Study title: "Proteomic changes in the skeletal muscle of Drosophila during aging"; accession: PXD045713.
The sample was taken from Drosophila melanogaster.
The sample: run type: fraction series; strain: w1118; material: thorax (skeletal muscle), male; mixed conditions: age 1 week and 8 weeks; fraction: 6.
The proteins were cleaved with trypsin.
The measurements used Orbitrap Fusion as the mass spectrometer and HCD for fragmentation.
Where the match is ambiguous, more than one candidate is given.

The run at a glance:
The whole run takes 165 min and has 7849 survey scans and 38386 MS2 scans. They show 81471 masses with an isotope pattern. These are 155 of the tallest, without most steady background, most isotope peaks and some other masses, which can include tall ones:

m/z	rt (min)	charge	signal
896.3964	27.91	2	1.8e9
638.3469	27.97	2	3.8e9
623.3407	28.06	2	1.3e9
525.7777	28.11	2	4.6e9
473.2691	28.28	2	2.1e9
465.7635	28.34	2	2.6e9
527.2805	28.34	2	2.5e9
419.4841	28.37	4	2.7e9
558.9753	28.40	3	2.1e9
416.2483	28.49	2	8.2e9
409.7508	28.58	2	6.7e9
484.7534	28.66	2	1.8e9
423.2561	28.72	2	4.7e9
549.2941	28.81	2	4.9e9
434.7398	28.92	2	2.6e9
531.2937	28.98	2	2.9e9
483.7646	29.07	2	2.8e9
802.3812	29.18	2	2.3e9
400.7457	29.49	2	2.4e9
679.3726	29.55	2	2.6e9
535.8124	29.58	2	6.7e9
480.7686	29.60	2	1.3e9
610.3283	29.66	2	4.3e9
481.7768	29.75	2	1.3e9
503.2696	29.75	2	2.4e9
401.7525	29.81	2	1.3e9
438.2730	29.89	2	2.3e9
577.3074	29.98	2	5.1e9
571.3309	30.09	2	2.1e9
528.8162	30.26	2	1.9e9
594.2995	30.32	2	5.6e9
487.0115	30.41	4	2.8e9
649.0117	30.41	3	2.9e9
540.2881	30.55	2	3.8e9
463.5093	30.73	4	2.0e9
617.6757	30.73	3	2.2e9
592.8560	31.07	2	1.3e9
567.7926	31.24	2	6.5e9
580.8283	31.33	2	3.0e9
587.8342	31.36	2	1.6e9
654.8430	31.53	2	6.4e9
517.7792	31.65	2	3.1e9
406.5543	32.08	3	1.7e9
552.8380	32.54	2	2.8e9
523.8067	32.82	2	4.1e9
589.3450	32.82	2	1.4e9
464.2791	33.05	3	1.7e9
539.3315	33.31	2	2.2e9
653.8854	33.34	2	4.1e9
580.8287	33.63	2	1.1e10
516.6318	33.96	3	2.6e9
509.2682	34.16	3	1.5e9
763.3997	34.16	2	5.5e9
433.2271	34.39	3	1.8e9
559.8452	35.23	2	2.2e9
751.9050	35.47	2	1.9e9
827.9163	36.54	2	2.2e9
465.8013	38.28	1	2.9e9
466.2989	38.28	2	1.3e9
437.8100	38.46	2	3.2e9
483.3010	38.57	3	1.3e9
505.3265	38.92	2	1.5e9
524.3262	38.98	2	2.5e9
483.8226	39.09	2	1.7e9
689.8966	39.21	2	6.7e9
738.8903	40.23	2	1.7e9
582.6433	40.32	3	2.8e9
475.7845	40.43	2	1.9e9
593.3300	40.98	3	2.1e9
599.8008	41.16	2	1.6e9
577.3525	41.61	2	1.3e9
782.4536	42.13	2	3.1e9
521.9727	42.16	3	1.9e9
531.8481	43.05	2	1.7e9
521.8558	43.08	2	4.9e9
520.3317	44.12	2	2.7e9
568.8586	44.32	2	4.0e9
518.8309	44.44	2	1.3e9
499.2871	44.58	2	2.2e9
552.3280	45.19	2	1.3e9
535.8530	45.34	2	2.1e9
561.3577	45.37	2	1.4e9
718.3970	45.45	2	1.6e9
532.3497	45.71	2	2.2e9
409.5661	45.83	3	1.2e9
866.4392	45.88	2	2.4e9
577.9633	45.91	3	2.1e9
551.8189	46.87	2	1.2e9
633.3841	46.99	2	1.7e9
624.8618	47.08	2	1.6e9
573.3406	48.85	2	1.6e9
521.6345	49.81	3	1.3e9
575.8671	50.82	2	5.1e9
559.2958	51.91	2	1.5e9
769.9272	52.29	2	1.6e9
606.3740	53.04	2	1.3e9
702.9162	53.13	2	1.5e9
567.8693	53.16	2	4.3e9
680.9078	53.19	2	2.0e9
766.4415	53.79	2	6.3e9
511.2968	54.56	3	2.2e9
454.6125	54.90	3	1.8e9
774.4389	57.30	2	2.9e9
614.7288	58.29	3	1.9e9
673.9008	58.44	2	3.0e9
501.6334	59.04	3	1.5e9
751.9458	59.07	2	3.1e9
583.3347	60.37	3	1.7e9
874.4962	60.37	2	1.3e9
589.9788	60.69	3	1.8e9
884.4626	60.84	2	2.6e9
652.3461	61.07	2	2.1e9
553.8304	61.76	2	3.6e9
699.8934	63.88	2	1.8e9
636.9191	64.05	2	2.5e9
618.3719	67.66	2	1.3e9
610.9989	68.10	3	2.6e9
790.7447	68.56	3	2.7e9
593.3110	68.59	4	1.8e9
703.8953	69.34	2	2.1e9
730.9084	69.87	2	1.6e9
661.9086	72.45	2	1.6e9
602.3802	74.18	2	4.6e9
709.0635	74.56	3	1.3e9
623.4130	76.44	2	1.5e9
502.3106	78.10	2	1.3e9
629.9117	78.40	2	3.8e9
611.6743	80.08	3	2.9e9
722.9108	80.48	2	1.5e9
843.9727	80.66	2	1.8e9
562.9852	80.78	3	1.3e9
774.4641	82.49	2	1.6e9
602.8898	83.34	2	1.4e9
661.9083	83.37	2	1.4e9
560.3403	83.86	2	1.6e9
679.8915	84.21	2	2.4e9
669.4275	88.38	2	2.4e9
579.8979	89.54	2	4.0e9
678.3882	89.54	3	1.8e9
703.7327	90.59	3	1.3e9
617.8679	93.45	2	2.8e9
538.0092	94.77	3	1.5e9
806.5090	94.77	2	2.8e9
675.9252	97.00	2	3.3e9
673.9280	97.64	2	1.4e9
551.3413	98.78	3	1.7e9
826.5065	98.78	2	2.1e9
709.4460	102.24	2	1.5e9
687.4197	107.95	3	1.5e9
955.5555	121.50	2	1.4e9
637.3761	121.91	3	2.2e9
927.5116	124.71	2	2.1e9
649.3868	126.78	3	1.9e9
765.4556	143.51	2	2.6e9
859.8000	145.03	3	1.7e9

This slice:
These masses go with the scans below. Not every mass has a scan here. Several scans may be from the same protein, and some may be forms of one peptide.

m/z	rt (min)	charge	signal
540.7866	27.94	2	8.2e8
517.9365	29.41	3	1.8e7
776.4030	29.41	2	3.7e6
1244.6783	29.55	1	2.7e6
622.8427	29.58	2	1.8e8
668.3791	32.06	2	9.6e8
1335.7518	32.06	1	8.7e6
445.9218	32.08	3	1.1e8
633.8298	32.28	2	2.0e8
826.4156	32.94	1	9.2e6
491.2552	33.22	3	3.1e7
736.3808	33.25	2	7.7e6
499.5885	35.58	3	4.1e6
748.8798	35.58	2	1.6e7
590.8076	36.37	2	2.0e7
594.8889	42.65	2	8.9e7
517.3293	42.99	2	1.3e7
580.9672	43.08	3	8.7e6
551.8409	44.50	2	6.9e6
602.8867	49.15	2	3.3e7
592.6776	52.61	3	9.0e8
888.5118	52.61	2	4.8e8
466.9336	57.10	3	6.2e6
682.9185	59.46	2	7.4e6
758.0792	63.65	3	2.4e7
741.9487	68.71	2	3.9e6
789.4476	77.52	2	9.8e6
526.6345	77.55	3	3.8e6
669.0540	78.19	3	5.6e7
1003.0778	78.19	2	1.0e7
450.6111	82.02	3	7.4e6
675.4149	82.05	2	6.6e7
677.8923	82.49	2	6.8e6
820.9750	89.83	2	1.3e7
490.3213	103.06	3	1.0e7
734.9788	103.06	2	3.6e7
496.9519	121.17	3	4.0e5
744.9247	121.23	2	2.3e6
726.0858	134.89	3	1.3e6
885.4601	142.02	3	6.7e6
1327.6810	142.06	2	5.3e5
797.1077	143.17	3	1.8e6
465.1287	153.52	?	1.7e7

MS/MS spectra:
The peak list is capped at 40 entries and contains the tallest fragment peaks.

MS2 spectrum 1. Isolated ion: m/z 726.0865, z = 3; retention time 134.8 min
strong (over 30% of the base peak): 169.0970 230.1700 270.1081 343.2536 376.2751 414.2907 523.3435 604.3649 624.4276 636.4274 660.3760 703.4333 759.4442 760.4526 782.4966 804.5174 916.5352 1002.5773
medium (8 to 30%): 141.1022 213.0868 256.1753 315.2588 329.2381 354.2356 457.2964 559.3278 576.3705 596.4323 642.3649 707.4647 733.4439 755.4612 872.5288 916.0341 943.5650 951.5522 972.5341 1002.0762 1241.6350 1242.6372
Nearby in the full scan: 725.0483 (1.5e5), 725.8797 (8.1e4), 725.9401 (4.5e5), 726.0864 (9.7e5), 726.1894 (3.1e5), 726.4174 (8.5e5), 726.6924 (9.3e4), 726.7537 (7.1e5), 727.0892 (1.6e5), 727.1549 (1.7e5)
Proposed peptides:
  [TMT6plex]-INFVGPDAESLPAIFK[TMT6plex] 0.99
Fragment annotation:
804.52	y_5
703.43	b_4
376.28	y_1
523.34	y_2
230.17	tag ion
760.45	b_5
604.36	b_3
660.38	y_10++
636.43	y_3
343.25	b_1
270.11	GPD internal
169.10	PA internal
972.53	b_7
707.46	y_4
457.30	b_2
1242.64	b_10-H2O isotope
1241.64	b_10-H2O
213.09	PD internal
141.10	PA-CO internal
576.37	a_3
354.24	y_4++
315.26	a_1

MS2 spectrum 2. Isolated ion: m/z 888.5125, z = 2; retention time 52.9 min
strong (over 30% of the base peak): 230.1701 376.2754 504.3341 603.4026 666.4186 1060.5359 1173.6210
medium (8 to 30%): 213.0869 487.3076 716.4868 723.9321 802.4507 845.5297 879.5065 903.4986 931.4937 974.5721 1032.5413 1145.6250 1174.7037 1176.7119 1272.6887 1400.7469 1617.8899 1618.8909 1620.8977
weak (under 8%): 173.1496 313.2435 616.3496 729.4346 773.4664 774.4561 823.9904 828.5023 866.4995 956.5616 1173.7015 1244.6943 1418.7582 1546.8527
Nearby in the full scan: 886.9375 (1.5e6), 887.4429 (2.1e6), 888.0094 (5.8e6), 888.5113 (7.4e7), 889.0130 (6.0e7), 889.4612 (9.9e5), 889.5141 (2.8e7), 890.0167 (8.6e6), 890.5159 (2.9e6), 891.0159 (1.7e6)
Proposed peptides:
  [Acetyl]-STVDK[TMT6plex]EELVQK[TMT6plex] 0.99
Fragment annotation:
230.17	tag ion
666.42	y_7++
1060.54	b_7
504.33	y_2
376.28	y_1
1173.62	b_8
603.40	y_3
931.49	b_6
1272.69	b_9
716.49	y_4
845.53	y_5
802.45	b_5
974.57	y_6
879.51	precursor-H2O++
1145.63	a_8
1032.54	a_7
487.31	y_2-NH3
723.93	y_8++
903.50	a_6
1400.75	b_10
213.09	b_2-H2O
828.50	y_5-NH3
773.47	y_9++
774.46	a_5
616.35	K[TMT6plex]EE internal
956.56	y_6-H2O
729.43	K[TMT6plex]EEL internal
823.99	y_10++
1244.69	a_9

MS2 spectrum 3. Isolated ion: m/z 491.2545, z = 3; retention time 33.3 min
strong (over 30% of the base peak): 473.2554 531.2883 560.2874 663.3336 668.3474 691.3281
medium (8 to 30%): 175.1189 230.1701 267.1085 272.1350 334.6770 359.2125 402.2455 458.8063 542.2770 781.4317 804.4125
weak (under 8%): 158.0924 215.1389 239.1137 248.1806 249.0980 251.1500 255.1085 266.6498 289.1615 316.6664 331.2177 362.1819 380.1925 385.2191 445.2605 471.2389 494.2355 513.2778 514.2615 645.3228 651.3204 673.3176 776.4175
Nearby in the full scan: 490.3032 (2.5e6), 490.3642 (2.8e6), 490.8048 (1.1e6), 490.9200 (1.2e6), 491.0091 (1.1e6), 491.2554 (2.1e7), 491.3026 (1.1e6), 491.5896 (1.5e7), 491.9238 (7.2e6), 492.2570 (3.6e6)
Proposed peptides:
  [TMT6plex]-ENSMIHELNR 0.99
Fragment annotation:
560.29	b_3
691.33	b_4
531.29	y_4
668.35	y_5
663.33	a_4
473.26	b_2
402.25	y_3
334.68	y_5++
804.41	b_5
175.12	y_1
267.11	HE internal
542.28	b_3-H2O
781.43	y_6
359.21	b_1
272.14	y_2-NH3
230.17	tag ion
776.42	a_5
673.32	b_4-H2O
513.28	y_4-H2O
239.11	HE-CO internal
651.32	y_5-NH3
380.19	IHE internal
362.18	IHE-H2O internal
289.16	y_2
249.10	HE-H2O internal
514.26	y_4-NH3
385.22	y_3-NH3
158.09	y_1-NH3
251.15	IH internal
445.26	a_2
494.24	HELN internal
331.22	a_1
471.24	b_6++

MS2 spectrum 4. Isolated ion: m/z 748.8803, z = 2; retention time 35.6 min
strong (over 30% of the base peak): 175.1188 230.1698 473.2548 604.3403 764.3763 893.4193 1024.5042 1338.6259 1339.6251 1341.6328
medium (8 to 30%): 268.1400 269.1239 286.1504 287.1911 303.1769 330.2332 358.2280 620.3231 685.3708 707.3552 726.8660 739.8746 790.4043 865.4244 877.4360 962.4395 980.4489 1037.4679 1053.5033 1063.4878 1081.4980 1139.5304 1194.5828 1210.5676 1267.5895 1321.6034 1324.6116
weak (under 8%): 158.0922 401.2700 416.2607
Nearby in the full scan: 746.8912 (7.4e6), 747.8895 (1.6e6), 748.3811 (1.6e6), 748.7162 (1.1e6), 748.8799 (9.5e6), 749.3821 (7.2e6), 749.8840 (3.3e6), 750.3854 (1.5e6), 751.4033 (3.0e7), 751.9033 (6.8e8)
Proposed peptides:
  [TMT6plex]-GADFSGESTLQR 0.99
Fragment annotation:
473.25	b_3
1024.50	y_9
175.12	y_1
230.17	tag ion
893.42	b_7
604.34	y_5
764.38	b_6
707.36	b_5
1081.50	b_9
980.45	b_8
1063.49	b_9-H2O
620.32	b_4
286.15	y_2-NH3
739.87	precursor-H2O++
287.19	b_1
877.44	y_8
865.42	a_7
330.23	a_2
962.44	b_8-H2O
358.23	b_2
1139.53	y_10
790.40	y_7
1053.50	a_9
1194.58	b_10
303.18	y_2
1210.57	y_11
158.09	y_1-NH3
416.26	y_3

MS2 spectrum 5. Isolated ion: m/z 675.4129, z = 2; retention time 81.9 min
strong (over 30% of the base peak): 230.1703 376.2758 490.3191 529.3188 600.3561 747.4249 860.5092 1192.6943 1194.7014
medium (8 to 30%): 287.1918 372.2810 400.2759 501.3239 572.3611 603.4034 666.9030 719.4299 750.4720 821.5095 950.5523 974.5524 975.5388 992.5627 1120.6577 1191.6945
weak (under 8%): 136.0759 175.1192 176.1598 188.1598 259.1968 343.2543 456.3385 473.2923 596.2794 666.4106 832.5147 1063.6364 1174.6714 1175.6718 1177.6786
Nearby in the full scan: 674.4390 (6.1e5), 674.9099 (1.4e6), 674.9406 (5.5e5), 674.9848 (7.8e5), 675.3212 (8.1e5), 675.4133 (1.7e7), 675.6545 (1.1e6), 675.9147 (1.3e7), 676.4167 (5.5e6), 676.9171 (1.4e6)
Proposed peptides:
  [TMT6plex]-GLEAFINK[TMT6plex] 0.99
Fragment annotation:
230.17	tag ion
747.42	b_5
529.32	b_3
600.36	b_4
490.32	y_2
376.28	y_1
860.51	b_6
603.40	y_3
821.51	y_5
287.19	b_1
750.47	y_4
400.28	b_2
372.28	a_2
719.43	a_5
950.55	y_6
501.32	a_3
974.55	b_7
666.90	precursor-NH3++
572.36	a_4
666.41	precursor-H2O++
832.51	a_6
1063.64	y_7
473.29	y_2-NH3
259.20	a_1

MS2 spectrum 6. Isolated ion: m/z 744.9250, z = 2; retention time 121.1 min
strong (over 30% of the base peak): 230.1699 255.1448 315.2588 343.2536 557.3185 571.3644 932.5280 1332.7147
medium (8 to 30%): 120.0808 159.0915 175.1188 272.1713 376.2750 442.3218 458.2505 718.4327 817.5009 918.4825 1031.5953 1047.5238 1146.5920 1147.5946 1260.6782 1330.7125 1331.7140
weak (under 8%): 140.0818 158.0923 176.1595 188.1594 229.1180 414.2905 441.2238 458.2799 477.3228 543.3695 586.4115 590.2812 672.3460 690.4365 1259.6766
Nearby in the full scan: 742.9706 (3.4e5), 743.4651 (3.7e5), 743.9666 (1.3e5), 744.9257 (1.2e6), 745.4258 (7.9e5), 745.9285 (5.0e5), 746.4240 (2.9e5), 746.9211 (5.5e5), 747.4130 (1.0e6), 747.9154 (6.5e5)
Proposed peptides:
  [TMT6plex]-IVEFVDVWPR 0.99
Fragment annotation:
230.17	tag ion
557.32	y_4
932.53	b_6
343.25	b_1
255.14	y_2-NH3
315.26	a_1
571.36	b_3
159.09	W immonium
718.43	b_4
1147.59	y_9 isotope
272.17	y_2
442.32	b_2
1146.59	y_9
1031.60	b_7
175.12	y_1
918.48	y_7
120.08	F immonium
1047.52	y_8
817.50	b_5
458.25	y_3
441.22	y_3-NH3
690.44	a_4
543.37	a_3
229.12	VE internal
158.09	y_1-NH3
672.35	y_5

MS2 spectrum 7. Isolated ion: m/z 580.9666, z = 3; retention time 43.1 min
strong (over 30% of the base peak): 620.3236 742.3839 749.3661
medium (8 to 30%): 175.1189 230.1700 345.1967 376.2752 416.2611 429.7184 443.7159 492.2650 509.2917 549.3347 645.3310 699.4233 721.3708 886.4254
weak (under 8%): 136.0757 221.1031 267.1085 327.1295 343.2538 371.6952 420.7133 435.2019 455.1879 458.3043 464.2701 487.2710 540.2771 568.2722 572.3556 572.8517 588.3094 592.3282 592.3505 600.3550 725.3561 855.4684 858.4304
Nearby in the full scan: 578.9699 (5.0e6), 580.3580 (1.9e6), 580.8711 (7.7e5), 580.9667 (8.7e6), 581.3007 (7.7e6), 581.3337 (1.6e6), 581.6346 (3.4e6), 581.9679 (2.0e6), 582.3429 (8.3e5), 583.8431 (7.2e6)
Proposed peptides:
  [TMT6plex]-DFQEHLPGGDQIR 0.99
Fragment annotation:
742.38	y_7
749.37	b_4
620.32	b_3
443.72	b_5++
721.37	a_4
416.26	y_3
230.17	tag ion
645.33	y_6
492.27	b_2
175.12	y_1
345.20	b_1
886.43	b_5
327.13	PGGD internal
855.47	y_8
725.36	y_7-NH3
592.33	a_3
455.19	PGGDQ internal
858.43	a_5
371.70	y_7++
464.27	a_2
435.20	b_5-NH3++
267.11	EH internal
588.31	y_5
568.27	PGGDQI internal

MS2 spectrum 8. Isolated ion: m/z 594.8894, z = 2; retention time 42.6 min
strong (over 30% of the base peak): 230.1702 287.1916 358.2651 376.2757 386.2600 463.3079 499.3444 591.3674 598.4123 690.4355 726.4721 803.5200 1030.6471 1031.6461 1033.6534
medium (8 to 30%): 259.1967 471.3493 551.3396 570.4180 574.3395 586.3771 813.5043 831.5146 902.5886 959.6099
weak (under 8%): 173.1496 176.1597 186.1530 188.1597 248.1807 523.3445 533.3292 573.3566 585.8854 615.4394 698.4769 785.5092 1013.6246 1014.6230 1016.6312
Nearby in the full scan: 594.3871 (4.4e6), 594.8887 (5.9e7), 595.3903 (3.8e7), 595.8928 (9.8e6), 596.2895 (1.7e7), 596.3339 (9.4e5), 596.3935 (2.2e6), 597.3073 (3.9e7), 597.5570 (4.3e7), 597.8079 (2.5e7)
Proposed peptides:
  [TMT6plex]-GVLVQSK[TMT6plex] 0.99
Fragment annotation:
230.17	tag ion
499.34	b_3
386.26	b_2
591.37	y_3
598.41	b_4
463.31	y_2
690.44	y_4
358.27	a_2
803.52	y_5
287.19	b_1
726.47	b_5
376.28	y_1
471.35	a_3
570.42	a_4
813.50	b_6
574.34	y_3-NH3
902.59	y_6
586.38	precursor-NH3++
259.20	a_1
698.48	a_5
585.89	precursor-H2O++
573.36	y_3-H2O
785.51	y_5-H2O

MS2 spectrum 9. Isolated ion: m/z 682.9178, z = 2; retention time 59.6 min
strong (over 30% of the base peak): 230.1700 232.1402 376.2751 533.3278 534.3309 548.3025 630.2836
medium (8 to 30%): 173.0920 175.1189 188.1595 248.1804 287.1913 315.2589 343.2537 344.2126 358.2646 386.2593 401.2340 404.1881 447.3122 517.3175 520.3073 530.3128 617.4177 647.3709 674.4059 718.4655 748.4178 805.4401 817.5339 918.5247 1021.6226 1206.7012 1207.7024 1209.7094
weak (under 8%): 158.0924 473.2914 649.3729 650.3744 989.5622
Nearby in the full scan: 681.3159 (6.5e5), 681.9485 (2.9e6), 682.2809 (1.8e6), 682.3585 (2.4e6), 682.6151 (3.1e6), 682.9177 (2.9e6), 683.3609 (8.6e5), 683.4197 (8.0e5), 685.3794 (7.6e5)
Proposed peptides:
  [TMT6plex]-NGFVTGIAK[TMT6plex] 0.99
Fragment annotation:
230.17	tag ion
376.28	y_1
548.30	b_3
718.47	y_5
447.31	y_2
617.42	y_4
647.37	b_4
805.44	b_6
520.31	a_3
344.21	b_1
918.52	b_7
401.23	b_2
358.26	y_1-H2O
817.53	y_6
674.41	precursor-NH3++
748.42	b_5
1021.62	y_8
989.56	b_8

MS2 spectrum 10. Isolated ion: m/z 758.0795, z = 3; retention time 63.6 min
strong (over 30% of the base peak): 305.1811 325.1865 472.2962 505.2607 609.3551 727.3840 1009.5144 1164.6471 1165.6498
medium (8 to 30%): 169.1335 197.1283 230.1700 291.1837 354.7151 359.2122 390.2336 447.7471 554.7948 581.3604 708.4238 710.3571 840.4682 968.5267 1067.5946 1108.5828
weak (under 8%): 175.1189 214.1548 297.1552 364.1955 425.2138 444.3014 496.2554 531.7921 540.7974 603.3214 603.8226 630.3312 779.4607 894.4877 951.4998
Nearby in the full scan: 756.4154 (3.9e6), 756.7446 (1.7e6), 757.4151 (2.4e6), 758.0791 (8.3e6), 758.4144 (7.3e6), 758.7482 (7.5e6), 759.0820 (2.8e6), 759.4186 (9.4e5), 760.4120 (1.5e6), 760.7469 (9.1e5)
Proposed peptides:
  [TMT6plex]-EIHVADDVPVQIPAQQQR 0.99
Fragment annotation:
727.38	y_6
505.26	b_7++
609.36	b_3
305.18	b_3++
1165.65	y_10 isotope
1009.51	b_7
1164.65	y_10
472.30	b_2
325.19	PVQ internal
968.53	y_8
354.72	b_4++
169.13	VP-CO internal
447.75	b_6++
359.21	b_1
708.42	b_4
840.47	y_7
197.13	VP internal
710.36	y_6-NH3
1108.58	b_8
390.23	b_5++
230.17	tag ion
554.79	b_8++
1067.59	y_9
581.36	a_3
630.33	y_5
175.12	y_1
894.49	b_6
951.50	y_8-NH3
297.16	PAQ internal
444.30	a_2
425.21	PAQQ internal
779.46	b_5
603.82	b_9++ isotope
364.20	y_6++
496.26	b_7-H2O++
603.32	b_9++

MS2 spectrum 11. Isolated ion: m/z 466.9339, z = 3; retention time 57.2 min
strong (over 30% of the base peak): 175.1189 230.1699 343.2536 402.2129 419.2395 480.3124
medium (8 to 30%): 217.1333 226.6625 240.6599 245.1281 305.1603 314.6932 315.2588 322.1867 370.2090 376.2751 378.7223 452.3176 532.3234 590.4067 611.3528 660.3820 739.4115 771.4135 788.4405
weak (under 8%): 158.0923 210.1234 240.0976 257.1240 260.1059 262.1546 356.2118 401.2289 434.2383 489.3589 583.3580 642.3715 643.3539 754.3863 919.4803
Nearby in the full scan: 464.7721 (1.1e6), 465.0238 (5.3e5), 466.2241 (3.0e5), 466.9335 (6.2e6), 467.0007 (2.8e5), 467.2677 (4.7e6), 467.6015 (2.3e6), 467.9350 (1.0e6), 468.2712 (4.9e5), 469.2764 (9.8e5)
Proposed peptides:
  [TMT6plex]-IHMQQIPFR 0.99
Fragment annotation:
480.31	b_2
343.25	b_1
419.24	y_3
230.17	tag ion
402.21	y_3-NH3
175.12	y_1
315.26	a_1
611.35	b_3
660.38	y_5
370.21	b_4++
452.32	a_2
532.32	y_4
240.66	b_2++
771.41	y_6-NH3
788.44	y_6
217.13	PF-CO internal
739.41	b_4
305.16	y_2-NH3
245.13	PF internal
322.19	y_2
643.35	y_5-NH3
434.24	b_5++
583.36	a_3
260.11	MQ internal
210.12	y_3++
158.09	y_1-NH3
919.48	y_7
257.12	QQ internal
401.23	y_3-H2O

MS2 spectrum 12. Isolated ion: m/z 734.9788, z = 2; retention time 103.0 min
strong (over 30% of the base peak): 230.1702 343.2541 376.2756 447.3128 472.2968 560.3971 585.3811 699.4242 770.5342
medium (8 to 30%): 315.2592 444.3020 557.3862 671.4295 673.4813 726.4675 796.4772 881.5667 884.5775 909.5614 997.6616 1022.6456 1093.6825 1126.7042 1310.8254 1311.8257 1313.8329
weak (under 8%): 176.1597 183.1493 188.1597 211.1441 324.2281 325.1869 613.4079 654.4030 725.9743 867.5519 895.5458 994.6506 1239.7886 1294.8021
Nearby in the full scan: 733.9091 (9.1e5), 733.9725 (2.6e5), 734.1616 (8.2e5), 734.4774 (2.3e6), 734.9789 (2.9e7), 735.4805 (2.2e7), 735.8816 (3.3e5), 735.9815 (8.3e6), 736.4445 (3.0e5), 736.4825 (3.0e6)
Proposed peptides:
  [TMT6plex]-LELNPILAK[TMT6plex] 0.99
Fragment annotation:
699.42	b_4
770.53	y_5
472.30	b_2
230.17	tag ion
447.31	y_2
560.40	y_3
585.38	b_3
376.28	y_1
343.25	b_1
884.58	y_6
909.56	b_6
315.26	a_1
1022.65	b_7
671.43	a_4
444.30	a_2
726.47	precursor-NH3++
796.48	b_5
997.66	y_7
557.39	a_3
1126.70	y_8
1093.68	b_8
881.57	a_6
673.48	y_4
183.15	PI-CO internal
325.19	LNP internal
725.97	precursor-H2O++
211.14	PI internal
867.55	y_6-NH3
324.23	PIL internal
994.65	a_7

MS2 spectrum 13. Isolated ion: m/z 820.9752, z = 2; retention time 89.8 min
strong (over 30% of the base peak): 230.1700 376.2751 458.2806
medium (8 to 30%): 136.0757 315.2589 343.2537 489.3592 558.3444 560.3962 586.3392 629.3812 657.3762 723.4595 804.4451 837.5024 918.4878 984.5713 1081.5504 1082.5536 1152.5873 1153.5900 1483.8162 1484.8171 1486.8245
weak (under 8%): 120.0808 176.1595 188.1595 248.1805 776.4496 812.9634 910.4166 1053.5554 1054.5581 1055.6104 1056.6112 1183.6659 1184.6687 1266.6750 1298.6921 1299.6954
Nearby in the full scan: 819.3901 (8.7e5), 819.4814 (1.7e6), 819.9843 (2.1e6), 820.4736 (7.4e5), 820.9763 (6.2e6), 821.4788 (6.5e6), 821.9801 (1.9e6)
Proposed peptides:
  [TMT6plex]-IDQAFNYALK[TMT6plex] 0.99
Fragment annotation:
230.17	tag ion
458.28	b_2
376.28	y_1
657.38	b_4
586.34	b_3
489.36	y_2
315.26	a_1
343.25	b_1
918.49	b_6
560.40	y_3
804.45	b_5
1082.55	b_7 isotope
1153.59	b_8 isotope
1081.55	b_7
723.46	y_4
1152.59	b_8
837.50	y_5
984.57	y_6
136.08	Y immonium
629.38	a_4
558.34	a_3
120.08	F immonium
1299.70	y_9 isotope
1184.67	y_8 isotope
1054.56	a_7 isotope
1056.61	y_7 isotope
1183.67	y_8
776.45	a_5
1055.61	y_7
1053.56	a_7
1298.69	y_9

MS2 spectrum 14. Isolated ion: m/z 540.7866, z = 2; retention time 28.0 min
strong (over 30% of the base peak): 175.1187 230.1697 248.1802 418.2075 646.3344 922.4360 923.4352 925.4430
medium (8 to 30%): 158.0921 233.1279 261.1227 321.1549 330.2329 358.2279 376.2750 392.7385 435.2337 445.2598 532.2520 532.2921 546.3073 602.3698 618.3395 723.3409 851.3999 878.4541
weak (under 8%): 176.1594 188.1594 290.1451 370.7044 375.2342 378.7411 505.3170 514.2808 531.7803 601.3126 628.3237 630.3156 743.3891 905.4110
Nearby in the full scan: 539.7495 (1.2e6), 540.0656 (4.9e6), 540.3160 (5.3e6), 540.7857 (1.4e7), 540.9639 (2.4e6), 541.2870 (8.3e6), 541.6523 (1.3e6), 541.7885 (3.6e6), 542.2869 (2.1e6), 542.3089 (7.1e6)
Proposed peptides:
  [TMT6plex]-QSSNPYR 0.99
Fragment annotation:
646.33	b_4
175.12	y_1
230.17	tag ion
418.21	y_3-NH3
358.23	b_1
723.34	y_6
435.23	y_3
445.26	b_2
618.34	a_4
532.29	b_3
233.13	PY-CO internal
158.09	y_1-NH3
330.23	a_1
532.25	y_4-NH3
321.15	y_2-NH3
261.12	PY internal
628.32	b_4-H2O
743.39	b_5
514.28	b_3-H2O
531.78	precursor-H2O++

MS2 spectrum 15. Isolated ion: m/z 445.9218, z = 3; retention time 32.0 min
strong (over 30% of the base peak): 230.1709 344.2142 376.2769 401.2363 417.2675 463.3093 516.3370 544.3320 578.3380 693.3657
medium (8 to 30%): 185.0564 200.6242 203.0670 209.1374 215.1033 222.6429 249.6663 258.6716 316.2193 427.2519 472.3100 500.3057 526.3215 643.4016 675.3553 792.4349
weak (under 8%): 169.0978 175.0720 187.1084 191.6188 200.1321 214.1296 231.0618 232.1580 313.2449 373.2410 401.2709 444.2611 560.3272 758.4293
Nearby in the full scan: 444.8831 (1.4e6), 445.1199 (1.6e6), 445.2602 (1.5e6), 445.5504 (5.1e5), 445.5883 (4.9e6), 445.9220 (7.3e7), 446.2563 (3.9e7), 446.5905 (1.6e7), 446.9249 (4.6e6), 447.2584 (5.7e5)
Proposed peptides:
  [TMT6plex]-NTVVDDSK[TMT6plex] 0.99
Fragment annotation:
463.31	y_2
544.33	b_3
376.28	y_1
417.27	a_2
344.21	b_1
230.17	tag ion
693.37	y_4
578.34	y_3
516.34	a_3
427.25	b_2-H2O
185.06	DS-H2O internal
526.32	b_3-H2O
203.07	DS internal
215.10	VD internal
675.36	y_4-H2O
316.22	a_1
643.40	b_4
792.43	y_5
231.06	DD internal
560.33	y_3-H2O
187.11	VD-CO internal
758.43	b_5
175.07	DS-CO internal
232.16	y_2++

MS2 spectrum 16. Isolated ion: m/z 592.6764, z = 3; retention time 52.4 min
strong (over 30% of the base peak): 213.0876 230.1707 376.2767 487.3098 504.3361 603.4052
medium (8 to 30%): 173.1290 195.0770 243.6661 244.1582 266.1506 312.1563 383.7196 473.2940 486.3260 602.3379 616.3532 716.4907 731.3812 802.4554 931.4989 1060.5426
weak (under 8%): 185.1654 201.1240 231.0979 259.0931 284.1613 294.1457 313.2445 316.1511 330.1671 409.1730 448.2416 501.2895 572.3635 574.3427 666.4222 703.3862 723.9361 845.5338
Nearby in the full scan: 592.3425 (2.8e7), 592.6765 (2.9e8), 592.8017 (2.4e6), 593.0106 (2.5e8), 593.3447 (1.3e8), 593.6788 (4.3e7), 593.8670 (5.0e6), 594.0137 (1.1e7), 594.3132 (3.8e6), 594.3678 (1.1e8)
The same neutral mass as scan 2, in a different charge state. Shared peaks include that scan's b_7, y_1, y_2, y_3, y_4, y_5, y_7++ and y_8++.
Proposed peptides:
  [Acetyl]-STVDK[TMT6plex]EELVQK[TMT6plex] 0.99
Fragment annotation:
504.34	y_2
376.28	y_1
230.17	tag ion
603.41	y_3
213.09	b_2-H2O
487.31	y_2-NH3
473.29	DK[TMT6plex] internal
731.38	DK[TMT6plex]EE internal
602.34	DK[TMT6plex]E internal
716.49	y_4
1060.54	b_7
173.13	TV-CO internal
312.16	b_3-H2O
931.50	b_6
616.35	K[TMT6plex]EE internal
802.46	b_5
244.16	y_2-NH3++
486.33	y_2-H2O
723.94	y_8++
259.09	EE internal
572.36	VDK[TMT6plex] internal
666.42	y_7++
330.17	b_3
316.15	TVD internal
201.12	TV internal
231.10	b_2
845.53	y_5

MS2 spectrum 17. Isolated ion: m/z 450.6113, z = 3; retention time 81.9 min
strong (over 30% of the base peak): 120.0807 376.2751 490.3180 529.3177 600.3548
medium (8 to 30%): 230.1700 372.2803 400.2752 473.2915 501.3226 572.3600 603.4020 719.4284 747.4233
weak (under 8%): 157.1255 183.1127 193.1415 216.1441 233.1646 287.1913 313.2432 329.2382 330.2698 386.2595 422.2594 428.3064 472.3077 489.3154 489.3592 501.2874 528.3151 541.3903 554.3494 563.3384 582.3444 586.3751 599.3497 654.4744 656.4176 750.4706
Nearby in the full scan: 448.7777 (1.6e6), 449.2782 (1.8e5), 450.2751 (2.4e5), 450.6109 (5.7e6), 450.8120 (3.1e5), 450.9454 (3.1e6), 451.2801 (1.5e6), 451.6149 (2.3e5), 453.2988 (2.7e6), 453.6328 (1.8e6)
The same neutral mass as scan 5, in a different charge state and at about the same time. The peaks in common include scan 5's b_2, b_3, b_4, b_5, y_1, y_2, y_3 and y_4.
Proposed peptides:
  [TMT6plex]-GLEAFINK[TMT6plex] 0.99
Fragment annotation:
600.35	b_4
490.32	y_2
529.32	b_3
120.08	F immonium
376.28	y_1
747.42	b_5
230.17	tag ion
719.43	a_5
572.36	a_4
603.40	y_3
400.28	b_2
473.29	y_2-NH3
501.32	a_3
372.28	a_2
287.19	b_1
586.38	y_3-NH3
472.31	y_2-H2O
582.34	b_4-H2O
750.47	y_4

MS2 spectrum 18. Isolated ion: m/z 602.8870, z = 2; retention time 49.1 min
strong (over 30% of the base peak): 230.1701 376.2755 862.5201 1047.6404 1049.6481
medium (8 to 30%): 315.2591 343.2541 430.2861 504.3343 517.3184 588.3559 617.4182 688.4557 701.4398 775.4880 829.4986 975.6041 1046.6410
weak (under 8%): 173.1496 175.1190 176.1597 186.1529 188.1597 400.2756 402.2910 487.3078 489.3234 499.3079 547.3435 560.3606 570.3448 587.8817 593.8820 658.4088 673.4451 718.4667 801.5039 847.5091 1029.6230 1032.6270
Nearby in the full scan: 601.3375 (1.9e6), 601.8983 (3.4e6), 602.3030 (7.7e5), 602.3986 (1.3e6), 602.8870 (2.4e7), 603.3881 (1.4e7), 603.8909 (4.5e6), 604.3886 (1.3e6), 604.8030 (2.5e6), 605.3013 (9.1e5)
Proposed peptides:
  [TMT6plex]-ISSALQK[TMT6plex] 0.80
  [TMT6plex]-ISSAIQK[TMT6plex] 0.20
These differ only by I and L, which have the same mass.
Fragment annotation (best match):
230.17	tag ion
862.52	y_6
376.28	y_1
343.25	b_1
315.26	a_1
588.36	b_4
504.33	y_2
701.44	b_5
617.42	y_3
775.49	y_5
829.50	b_6
517.32	b_3
430.29	b_2
688.46	y_4
560.36	a_4
593.88	precursor-H2O++
487.31	y_2-NH3
489.32	a_3
673.45	a_5
570.34	b_4-H2O
801.50	a_6
499.31	b_3-H2O
402.29	a_2

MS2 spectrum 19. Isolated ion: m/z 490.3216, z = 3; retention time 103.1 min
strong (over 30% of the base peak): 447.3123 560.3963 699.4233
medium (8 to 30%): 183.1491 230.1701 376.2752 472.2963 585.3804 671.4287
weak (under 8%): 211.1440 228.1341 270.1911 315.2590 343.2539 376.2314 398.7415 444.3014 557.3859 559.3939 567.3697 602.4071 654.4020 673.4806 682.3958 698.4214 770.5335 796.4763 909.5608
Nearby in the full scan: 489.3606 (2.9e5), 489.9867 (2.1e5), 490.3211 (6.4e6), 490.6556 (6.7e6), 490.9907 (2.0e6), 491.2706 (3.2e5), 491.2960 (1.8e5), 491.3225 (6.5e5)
The same neutral mass as scan 12, at another charge and at about the same time. Shared peaks include scan 12's b_4, b_5, b_6, y_1, y_2, y_3, y_4 and y_5.
Proposed peptides:
  [TMT6plex]-LELNPILAK[TMT6plex] 0.99
Fragment annotation:
699.42	b_4
560.40	y_3
447.31	y_2
472.30	b_2
585.38	b_3
376.28	y_1
183.15	PI-CO internal
230.17	tag ion
671.43	a_4
343.25	b_1
673.48	y_4
557.39	a_3
444.30	a_2
682.40	b_4-NH3
315.26	a_1
211.14	PI internal
228.13	LN internal
796.48	b_5
770.53	y_5
909.56	b_6
567.37	b_3-H2O

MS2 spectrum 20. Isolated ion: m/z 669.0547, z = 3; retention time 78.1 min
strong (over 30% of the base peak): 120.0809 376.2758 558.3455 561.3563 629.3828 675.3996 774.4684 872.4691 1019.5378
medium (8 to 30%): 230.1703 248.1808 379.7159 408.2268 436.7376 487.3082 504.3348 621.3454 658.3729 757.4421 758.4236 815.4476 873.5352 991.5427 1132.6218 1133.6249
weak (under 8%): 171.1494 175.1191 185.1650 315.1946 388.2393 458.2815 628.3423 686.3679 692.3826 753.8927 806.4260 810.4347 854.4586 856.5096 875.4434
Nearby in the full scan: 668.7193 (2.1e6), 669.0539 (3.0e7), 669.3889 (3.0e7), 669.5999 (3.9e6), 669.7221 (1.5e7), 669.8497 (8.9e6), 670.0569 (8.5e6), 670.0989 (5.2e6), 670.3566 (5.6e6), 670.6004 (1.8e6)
Proposed peptides:
  [TMT6plex]-GTVAAEGGFLVVNGQK[TMT6plex] 0.99
Fragment annotation:
872.47	b_8
120.08	F immonium
675.40	y_4
1019.54	b_9
561.36	y_3
774.47	y_5
376.28	y_1
629.38	b_5
558.35	b_4
230.17	tag ion
758.42	b_6
487.31	b_3
991.54	a_9
658.37	y_4-NH3
815.45	b_7
757.44	y_5-NH3
504.33	y_2
1133.62	b_10 isotope
873.54	y_6
1132.62	b_10
388.24	b_2
856.51	y_6-NH3
854.46	b_8-H2O

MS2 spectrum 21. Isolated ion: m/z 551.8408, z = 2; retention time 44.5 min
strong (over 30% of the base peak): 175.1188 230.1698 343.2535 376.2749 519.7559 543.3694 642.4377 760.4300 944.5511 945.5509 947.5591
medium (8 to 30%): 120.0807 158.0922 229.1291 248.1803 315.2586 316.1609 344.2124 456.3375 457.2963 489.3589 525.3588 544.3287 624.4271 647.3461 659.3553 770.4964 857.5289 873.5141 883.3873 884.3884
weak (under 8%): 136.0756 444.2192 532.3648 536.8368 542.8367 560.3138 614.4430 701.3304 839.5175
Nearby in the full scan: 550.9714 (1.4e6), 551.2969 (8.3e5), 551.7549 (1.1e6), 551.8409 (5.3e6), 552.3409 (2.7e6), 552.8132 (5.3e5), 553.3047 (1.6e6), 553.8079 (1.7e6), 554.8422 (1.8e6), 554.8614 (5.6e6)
Proposed peptides:
  [TMT6plex]-ILSVQSAR 0.99
Fragment annotation:
230.17	tag ion
175.12	y_1
760.43	y_7
543.37	b_3
343.25	b_1
642.44	b_4
315.26	a_1
770.50	b_5
647.35	y_6
456.34	b_2
158.09	y_1-NH3
857.53	b_6
525.36	b_3-H2O
624.43	b_4-H2O
316.16	y_3-NH3
229.13	y_2-NH3
839.52	b_6-H2O
614.44	a_4
542.84	precursor-H2O++
444.22	y_4-NH3
560.31	y_5

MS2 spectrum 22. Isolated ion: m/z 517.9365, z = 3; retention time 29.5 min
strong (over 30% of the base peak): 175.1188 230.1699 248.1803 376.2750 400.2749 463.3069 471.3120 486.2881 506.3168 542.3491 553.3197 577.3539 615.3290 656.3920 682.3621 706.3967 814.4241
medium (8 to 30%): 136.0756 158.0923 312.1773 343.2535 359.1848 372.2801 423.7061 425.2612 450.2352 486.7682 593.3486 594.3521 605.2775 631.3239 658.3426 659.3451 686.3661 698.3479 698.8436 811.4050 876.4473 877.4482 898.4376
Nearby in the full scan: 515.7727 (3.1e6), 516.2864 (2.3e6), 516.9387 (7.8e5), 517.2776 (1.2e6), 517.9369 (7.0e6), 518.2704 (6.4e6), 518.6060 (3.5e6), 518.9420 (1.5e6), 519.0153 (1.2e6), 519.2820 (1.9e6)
Proposed peptides:
  [TMT6plex]-IYAEEQERER 0.99
Fragment annotation:
175.12	y_1
230.17	tag ion
506.32	b_2
577.35	b_3
706.40	b_4
343.25	b_1
605.28	y_9++
136.08	Y immonium
158.09	y_1-NH3
423.71	y_6++
359.18	y_5++

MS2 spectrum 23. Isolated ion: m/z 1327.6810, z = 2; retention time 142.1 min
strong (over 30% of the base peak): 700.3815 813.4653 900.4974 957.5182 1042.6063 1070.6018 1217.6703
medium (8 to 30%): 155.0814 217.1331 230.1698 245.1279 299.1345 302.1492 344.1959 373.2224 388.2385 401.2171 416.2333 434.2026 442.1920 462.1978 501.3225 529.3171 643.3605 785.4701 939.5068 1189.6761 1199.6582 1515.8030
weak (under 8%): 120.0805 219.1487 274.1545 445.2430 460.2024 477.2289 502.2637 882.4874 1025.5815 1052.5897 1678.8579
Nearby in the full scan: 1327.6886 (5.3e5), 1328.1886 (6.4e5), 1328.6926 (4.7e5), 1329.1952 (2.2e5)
Proposed peptides:
  [TMT6plex]-GELNGLSGLFPSNYVGPFVTSGNV 0.99
Fragment annotation:
1070.60	b_9
1217.67	b_10
957.52	b_8
1042.61	a_9
813.47	b_6
700.38	b_5
900.50	b_7
302.15	GPF internal
416.23	b_2
1189.68	a_10
643.36	b_4
245.13	FP internal
217.13	FP-CO internal
785.47	a_6
230.17	tag ion
462.20	PSNY internal
299.13	PSN internal
401.22	VGPF internal
939.51	b_8-H2O
1515.80	b_13
155.08	GP internal
529.32	b_3
388.24	a_2
501.32	a_3
1199.66	b_10-H2O
434.20	NYVG internal
344.20	PFV internal
1678.86	b_14
882.49	b_7-H2O
120.08	F immonium
445.24	LFPS internal
1052.59	b_9-H2O
477.23	y_5
460.20	y_5-NH3

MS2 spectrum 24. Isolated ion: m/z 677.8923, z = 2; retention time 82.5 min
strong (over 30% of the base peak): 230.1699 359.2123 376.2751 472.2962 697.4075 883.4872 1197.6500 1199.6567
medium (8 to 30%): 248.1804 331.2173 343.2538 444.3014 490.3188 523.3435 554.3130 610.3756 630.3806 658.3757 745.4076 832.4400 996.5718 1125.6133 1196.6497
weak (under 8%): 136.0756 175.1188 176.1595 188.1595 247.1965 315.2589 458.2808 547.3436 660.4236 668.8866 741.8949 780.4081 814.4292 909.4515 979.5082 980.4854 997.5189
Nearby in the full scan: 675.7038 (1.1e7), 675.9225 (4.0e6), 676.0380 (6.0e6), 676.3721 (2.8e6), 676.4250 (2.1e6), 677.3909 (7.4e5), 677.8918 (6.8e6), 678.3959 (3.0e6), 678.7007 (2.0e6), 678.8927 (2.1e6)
Proposed peptides:
  [TMT6plex]-ELWSSFK[TMT6plex] 0.99
Fragment annotation:
230.17	tag ion
359.21	b_1
472.30	b_2
697.41	y_4
376.28	y_1
883.49	y_5
331.22	a_1
658.38	b_3
610.38	y_3
996.57	y_6
523.34	y_2
745.41	b_4
444.30	a_2
832.44	b_5
630.38	a_3
814.43	b_5-H2O
979.51	b_6
668.89	precursor-H2O++

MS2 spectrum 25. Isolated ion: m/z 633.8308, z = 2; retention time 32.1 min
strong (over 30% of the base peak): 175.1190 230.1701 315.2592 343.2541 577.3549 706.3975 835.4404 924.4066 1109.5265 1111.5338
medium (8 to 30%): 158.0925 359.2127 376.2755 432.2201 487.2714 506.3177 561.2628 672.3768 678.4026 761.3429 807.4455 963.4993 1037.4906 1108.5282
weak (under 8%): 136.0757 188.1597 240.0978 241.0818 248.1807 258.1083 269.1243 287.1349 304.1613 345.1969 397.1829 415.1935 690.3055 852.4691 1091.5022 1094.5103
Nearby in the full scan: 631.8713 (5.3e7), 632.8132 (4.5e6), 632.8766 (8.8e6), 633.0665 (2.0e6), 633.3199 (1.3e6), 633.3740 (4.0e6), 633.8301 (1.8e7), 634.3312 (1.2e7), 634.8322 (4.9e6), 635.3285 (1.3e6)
Relative to scan 22, this peptide measures about 285.14 Da lighter. The peaks in common include scan 22's b_1, b_2, b_3, b_4 and y_1.
Proposed peptides:
  [TMT6plex]-IYAEEQER 0.99
Fragment annotation:
230.17	tag ion
175.12	y_1
924.41	y_7
706.40	b_4
343.25	b_1
835.44	b_5
315.26	a_1
577.35	b_3
506.32	b_2
561.26	y_4
432.22	y_3
761.34	y_6
158.09	y_1-NH3
963.50	b_6
807.45	a_5
678.40	a_4
287.13	y_2-NH3
136.08	Y immonium
240.10	EQ-H2O internal
258.11	EQ internal
415.19	y_3-NH3
690.31	y_5
304.16	y_2

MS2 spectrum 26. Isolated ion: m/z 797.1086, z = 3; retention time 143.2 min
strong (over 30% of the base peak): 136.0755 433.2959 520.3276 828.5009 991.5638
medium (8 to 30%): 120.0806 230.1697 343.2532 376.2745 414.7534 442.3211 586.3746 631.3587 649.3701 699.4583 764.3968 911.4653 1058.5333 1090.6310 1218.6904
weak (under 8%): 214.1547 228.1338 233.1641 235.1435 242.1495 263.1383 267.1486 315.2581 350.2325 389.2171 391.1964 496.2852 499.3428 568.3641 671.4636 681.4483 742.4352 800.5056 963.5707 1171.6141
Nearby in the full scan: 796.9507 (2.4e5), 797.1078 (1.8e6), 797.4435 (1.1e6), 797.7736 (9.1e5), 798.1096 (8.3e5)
Proposed peptides:
  [TMT6plex]-IVGSIEYVQLFFDESGK[TMT6plex] 0.99
Fragment annotation:
828.50	b_6
991.56	b_7
136.08	Y immonium
520.33	y_3
433.30	y_2
764.40	y_5
911.47	y_6
230.17	tag ion
649.37	y_4
699.46	b_5
586.37	b_4
1058.53	y_7
120.08	F immonium
1090.63	b_8
376.27	y_1
1218.69	b_9
343.25	b_1
631.36	y_4-H2O
442.32	b_2
228.13	VQ internal
1171.61	y_8
963.57	a_7
800.51	a_6
568.36	b_4-H2O
235.14	YV-CO internal
263.14	YV internal
499.34	b_3
681.45	b_5-H2O
214.15	QL-CO internal
315.26	a_1
391.20	YVQ internal
671.46	a_5
242.15	QL internal
389.22	QLF internal

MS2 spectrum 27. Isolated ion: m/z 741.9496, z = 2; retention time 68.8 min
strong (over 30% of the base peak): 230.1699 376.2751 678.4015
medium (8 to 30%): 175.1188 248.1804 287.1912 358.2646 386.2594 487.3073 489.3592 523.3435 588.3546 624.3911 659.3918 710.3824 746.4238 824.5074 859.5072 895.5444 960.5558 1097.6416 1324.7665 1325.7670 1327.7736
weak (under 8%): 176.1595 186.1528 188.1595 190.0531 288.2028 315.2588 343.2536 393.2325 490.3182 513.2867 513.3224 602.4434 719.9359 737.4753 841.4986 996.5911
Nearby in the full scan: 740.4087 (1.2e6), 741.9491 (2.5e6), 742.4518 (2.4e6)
Proposed peptides:
  [TMT6plex]-GVTTASLTFK[TMT6plex] 0.99
Fragment annotation:
230.17	tag ion
376.28	y_1
746.42	b_6
386.26	b_2
358.26	a_2
287.19	b_1
824.51	y_5
624.39	y_3
523.34	y_2
659.39	b_5
487.31	b_3
588.35	b_4
960.56	b_8
859.51	b_7
1097.64	y_8
895.54	y_6
737.48	y_4
841.50	b_7-H2O
996.59	y_7

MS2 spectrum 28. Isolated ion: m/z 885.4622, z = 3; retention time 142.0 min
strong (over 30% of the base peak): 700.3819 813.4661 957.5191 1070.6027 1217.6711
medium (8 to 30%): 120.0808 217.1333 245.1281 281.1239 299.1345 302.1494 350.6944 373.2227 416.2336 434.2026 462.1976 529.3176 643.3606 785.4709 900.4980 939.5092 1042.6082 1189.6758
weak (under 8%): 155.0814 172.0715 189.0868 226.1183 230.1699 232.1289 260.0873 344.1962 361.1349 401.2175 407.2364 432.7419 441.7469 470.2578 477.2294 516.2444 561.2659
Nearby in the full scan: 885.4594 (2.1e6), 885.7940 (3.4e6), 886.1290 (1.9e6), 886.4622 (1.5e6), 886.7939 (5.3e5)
The same neutral mass as scan 23, in a different charge state and at about the same time. Shared peaks include that scan's b_4, b_5, b_6, b_7, b_8, b_9, b_10 and y_5.
Proposed peptides:
  [TMT6plex]-GELNGLSGLFPSNYVGPFVTSGNV 0.90
Fragment annotation:
957.52	b_8
700.38	b_5
1070.60	b_9
1217.67	b_10
813.47	b_6
120.08	F immonium
1042.61	a_9
900.50	b_7
462.20	PSNY internal
643.36	b_4
299.13	PSN internal
939.51	b_8-H2O
785.47	a_6
529.32	b_3
302.15	GPF internal
416.23	b_2
434.20	NYVG internal
245.13	FP internal
1189.68	a_10
217.13	FP-CO internal
281.12	PSN-H2O internal
230.17	tag ion
561.27	PSNYV internal
401.22	VGPF internal
155.08	GP internal
344.20	PFV internal
232.13	y_2
189.09	TS internal
172.07	NG internal
477.23	y_5

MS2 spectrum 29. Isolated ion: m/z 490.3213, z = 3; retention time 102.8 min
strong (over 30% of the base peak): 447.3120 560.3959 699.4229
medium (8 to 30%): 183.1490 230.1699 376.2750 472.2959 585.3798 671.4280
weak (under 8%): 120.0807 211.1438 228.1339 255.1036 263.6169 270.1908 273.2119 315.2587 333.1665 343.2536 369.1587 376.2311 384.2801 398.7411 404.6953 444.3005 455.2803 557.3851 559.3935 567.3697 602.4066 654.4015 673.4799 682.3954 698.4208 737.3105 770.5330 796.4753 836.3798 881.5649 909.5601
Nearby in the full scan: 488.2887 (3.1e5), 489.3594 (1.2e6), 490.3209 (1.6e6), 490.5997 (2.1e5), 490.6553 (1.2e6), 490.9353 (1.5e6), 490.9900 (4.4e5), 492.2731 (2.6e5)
Same precursor as scan 19 and at about the same time. The peaks in common include that scan's b_4, b_5, b_6, y_1, y_2, y_3, y_4 and y_5.
Proposed peptides:
  [TMT6plex]-LELNPILAK[TMT6plex] 0.99
Fragment annotation:
699.42	b_4
560.40	y_3
447.31	y_2
472.30	b_2
585.38	b_3
376.28	y_1
230.17	tag ion
183.15	PI-CO internal
671.43	a_4
343.25	b_1
673.48	y_4
557.39	a_3
444.30	a_2
315.26	a_1
682.40	b_4-NH3
211.14	PI internal
228.13	LN internal
796.48	b_5
909.56	b_6
567.37	b_3-H2O
770.53	y_5
881.56	a_6

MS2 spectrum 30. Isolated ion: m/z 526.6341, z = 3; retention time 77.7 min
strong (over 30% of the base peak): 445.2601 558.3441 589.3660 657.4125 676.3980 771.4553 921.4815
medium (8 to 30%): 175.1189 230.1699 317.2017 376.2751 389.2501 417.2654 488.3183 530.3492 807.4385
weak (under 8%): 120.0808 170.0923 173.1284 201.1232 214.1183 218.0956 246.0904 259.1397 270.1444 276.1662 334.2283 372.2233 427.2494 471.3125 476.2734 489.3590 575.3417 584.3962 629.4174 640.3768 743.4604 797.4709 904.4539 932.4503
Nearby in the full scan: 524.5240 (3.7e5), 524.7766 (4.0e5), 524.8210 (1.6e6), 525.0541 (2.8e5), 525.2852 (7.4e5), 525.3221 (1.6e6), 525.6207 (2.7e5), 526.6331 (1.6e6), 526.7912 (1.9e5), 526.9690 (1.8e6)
Proposed peptides:
  [TMT6plex]-SQLVNMSTVLTR 0.99
Fragment annotation:
558.34	b_3
445.26	b_2
676.40	y_6
771.46	b_5
921.48	y_8
657.41	b_4
589.37	y_5
530.35	a_3
389.25	y_3
488.32	y_4
807.44	y_7
175.12	y_1
230.17	tag ion
317.20	b_1
417.27	a_2
259.14	y_2-NH3
276.17	y_2
372.22	y_3-NH3
904.45	y_8-NH3
629.42	a_4
246.09	NM internal
427.25	b_2-H2O
743.46	a_5
214.12	VN internal
218.10	NM-CO internal
173.13	TV-CO internal
201.12	TV internal

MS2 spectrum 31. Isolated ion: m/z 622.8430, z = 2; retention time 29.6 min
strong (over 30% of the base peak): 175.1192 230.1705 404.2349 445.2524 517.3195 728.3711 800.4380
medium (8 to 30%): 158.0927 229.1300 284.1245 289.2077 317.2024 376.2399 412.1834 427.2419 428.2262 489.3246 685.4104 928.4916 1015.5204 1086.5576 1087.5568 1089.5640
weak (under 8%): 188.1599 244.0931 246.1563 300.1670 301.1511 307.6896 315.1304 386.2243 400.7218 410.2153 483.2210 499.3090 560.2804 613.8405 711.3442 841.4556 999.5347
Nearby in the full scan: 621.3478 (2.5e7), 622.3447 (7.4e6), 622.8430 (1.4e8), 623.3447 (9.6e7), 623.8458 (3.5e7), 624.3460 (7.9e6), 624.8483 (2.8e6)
Proposed peptides:
  [TMT6plex]-SSLPADQAAR 0.99
Fragment annotation:
445.25	y_4
517.32	b_3
404.23	b_2
175.12	y_1
800.44	b_6
230.17	tag ion
728.37	y_7
489.32	a_3
284.12	PAD internal
928.49	b_7
317.20	b_1
685.41	b_5
158.09	y_1-NH3
412.18	PADQ internal
229.13	y_2-NH3
376.24	a_2
427.24	y_4-H2O
289.21	a_1
428.23	y_4-NH3
711.34	y_7-NH3
483.22	PADQA internal
499.31	b_3-H2O
300.17	y_3-NH3
386.22	b_2-H2O
244.09	DQ internal
613.84	precursor-H2O++
841.46	y_8
246.16	y_2
999.53	b_8
560.28	y_5
315.13	ADQ internal

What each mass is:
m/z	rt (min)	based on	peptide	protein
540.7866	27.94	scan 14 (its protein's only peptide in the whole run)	[TMT6plex]-QSSNPYR	ND-B15 (rests on one peptide)
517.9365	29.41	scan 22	[TMT6plex]-IYAEEQERER	Glt
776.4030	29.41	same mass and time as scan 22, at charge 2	[TMT6plex]-IYAEEQERER	Glt
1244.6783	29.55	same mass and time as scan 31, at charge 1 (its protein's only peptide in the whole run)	[TMT6plex]-SSLPADQAAR	FOHSDR (rests on one peptide)
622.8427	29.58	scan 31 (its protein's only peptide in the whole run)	[TMT6plex]-SSLPADQAAR	FOHSDR (rests on one peptide)
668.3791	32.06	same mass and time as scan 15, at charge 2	[TMT6plex]-NTVVDDSK[TMT6plex]	a variant or close relative of 14-3-3zeta
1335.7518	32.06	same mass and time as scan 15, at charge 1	[TMT6plex]-NTVVDDSK[TMT6plex]	a variant or close relative of 14-3-3zeta
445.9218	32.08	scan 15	[TMT6plex]-NTVVDDSK[TMT6plex]	a variant or close relative of 14-3-3zeta
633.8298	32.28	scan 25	[TMT6plex]-IYAEEQER	Glt
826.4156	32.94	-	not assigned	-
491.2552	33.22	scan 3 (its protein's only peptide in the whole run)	[TMT6plex]-ENSMIHELNR	Sec61alpha (rests on one peptide)
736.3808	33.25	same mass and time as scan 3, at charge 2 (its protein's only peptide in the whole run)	[TMT6plex]-ENSMIHELNR	Sec61alpha (rests on one peptide)
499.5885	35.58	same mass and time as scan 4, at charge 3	[TMT6plex]-GADFSGESTLQR	axo
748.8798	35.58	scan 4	[TMT6plex]-GADFSGESTLQR	axo
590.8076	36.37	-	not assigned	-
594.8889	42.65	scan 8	[TMT6plex]-GVLVQSK[TMT6plex]	Dap160
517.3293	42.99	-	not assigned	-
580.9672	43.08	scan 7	[TMT6plex]-DFQEHLPGGDQIR	Hem
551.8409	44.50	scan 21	[TMT6plex]-ILSVQSAR	Hem
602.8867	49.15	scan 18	[TMT6plex]-ISSALQK[TMT6plex] (I or L uncertain)	Cul2
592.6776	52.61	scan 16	[Acetyl]-STVDK[TMT6plex]EELVQK[TMT6plex]	14-3-3zeta
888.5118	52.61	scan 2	[Acetyl]-STVDK[TMT6plex]EELVQK[TMT6plex]	14-3-3zeta
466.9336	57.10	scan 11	[TMT6plex]-IHMQQIPFR	Msr-110
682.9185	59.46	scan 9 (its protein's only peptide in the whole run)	[TMT6plex]-NGFVTGIAK[TMT6plex]	Cyfip (rests on one peptide)
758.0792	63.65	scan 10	[TMT6plex]-EIHVADDVPVQIPAQQQR	Msr-110
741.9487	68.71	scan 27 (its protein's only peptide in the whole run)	[TMT6plex]-GVTTASLTFK[TMT6plex]	Mbs (rests on one peptide)
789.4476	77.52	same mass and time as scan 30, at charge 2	[TMT6plex]-SQLVNMSTVLTR	eIF3a
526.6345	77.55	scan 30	[TMT6plex]-SQLVNMSTVLTR	eIF3a
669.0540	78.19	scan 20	[TMT6plex]-GTVAAEGGFLVVNGQK[TMT6plex]	Gapdh2 (or a close relative)
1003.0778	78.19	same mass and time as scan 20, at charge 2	[TMT6plex]-GTVAAEGGFLVVNGQK[TMT6plex]	Gapdh2 (or a close relative)
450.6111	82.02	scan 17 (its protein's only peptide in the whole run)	[TMT6plex]-GLEAFINK[TMT6plex]	Snx3 (rests on one peptide)
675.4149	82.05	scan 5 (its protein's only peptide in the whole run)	[TMT6plex]-GLEAFINK[TMT6plex]	Snx3 (rests on one peptide)
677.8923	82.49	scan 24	[TMT6plex]-ELWSSFK[TMT6plex]	axo
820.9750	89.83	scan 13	[TMT6plex]-IDQAFNYALK[TMT6plex]	Nup358
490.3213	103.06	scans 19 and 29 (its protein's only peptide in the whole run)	[TMT6plex]-LELNPILAK[TMT6plex]	Spn88Ea (rests on one peptide)
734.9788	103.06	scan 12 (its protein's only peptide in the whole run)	[TMT6plex]-LELNPILAK[TMT6plex]	Spn88Ea (rests on one peptide)
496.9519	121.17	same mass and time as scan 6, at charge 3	[TMT6plex]-IVEFVDVWPR	Cul2
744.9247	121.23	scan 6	[TMT6plex]-IVEFVDVWPR	Cul2
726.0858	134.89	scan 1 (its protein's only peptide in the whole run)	[TMT6plex]-INFVGPDAESLPAIFK[TMT6plex]	Pi3K68D (rests on one peptide)
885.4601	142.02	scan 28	[TMT6plex]-GELNGLSGLFPSNYVGPFVTSGNV	Dap160
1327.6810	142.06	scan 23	[TMT6plex]-GELNGLSGLFPSNYVGPFVTSGNV	Dap160
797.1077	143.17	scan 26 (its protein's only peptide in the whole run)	[TMT6plex]-IVGSIEYVQLFFDESGK[TMT6plex]	rump (rests on one peptide)
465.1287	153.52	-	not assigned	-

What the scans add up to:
- Scans 2, 15 and 16: 2 peptides of 14-3-3 protein zeta (14-3-3zeta, P29310) or of its close relatives.
- Scans 4 and 24: 2 peptides of Axotactin (axo, M9PE65). These scans cover residues 1276-1282 and 1569-1580 of its 2179 residues.
- Scans 6 and 18: 2 peptides of Cullin-2 (Cul2, Q9V9R2). These scans cover residues 7-16 and 661-667 of its 753 residues.
- Scans 7 and 21: 2 peptides of Membrane-associated protein Hem (Hem, P55162). These scans cover residues 636-643 and 941-953 of its 1126 residues.
- Scans 8, 23 and 28: 2 peptides of Dynamin associated protein 160, isoform G (Dap160, M9PBF6). These scans cover residues 217-223 and 1065-1088 of its 1088 residues.
- Scans 10 and 11: 2 peptides of Msr-110, isoform C (Msr-110, Q8IQ63). These scans cover residues 371-397 of its 625 residues.
- Scans 22 and 25: 2 peptides of Glutactin (Glt, P33438). These scans cover residues 882-891 of its 1026 residues.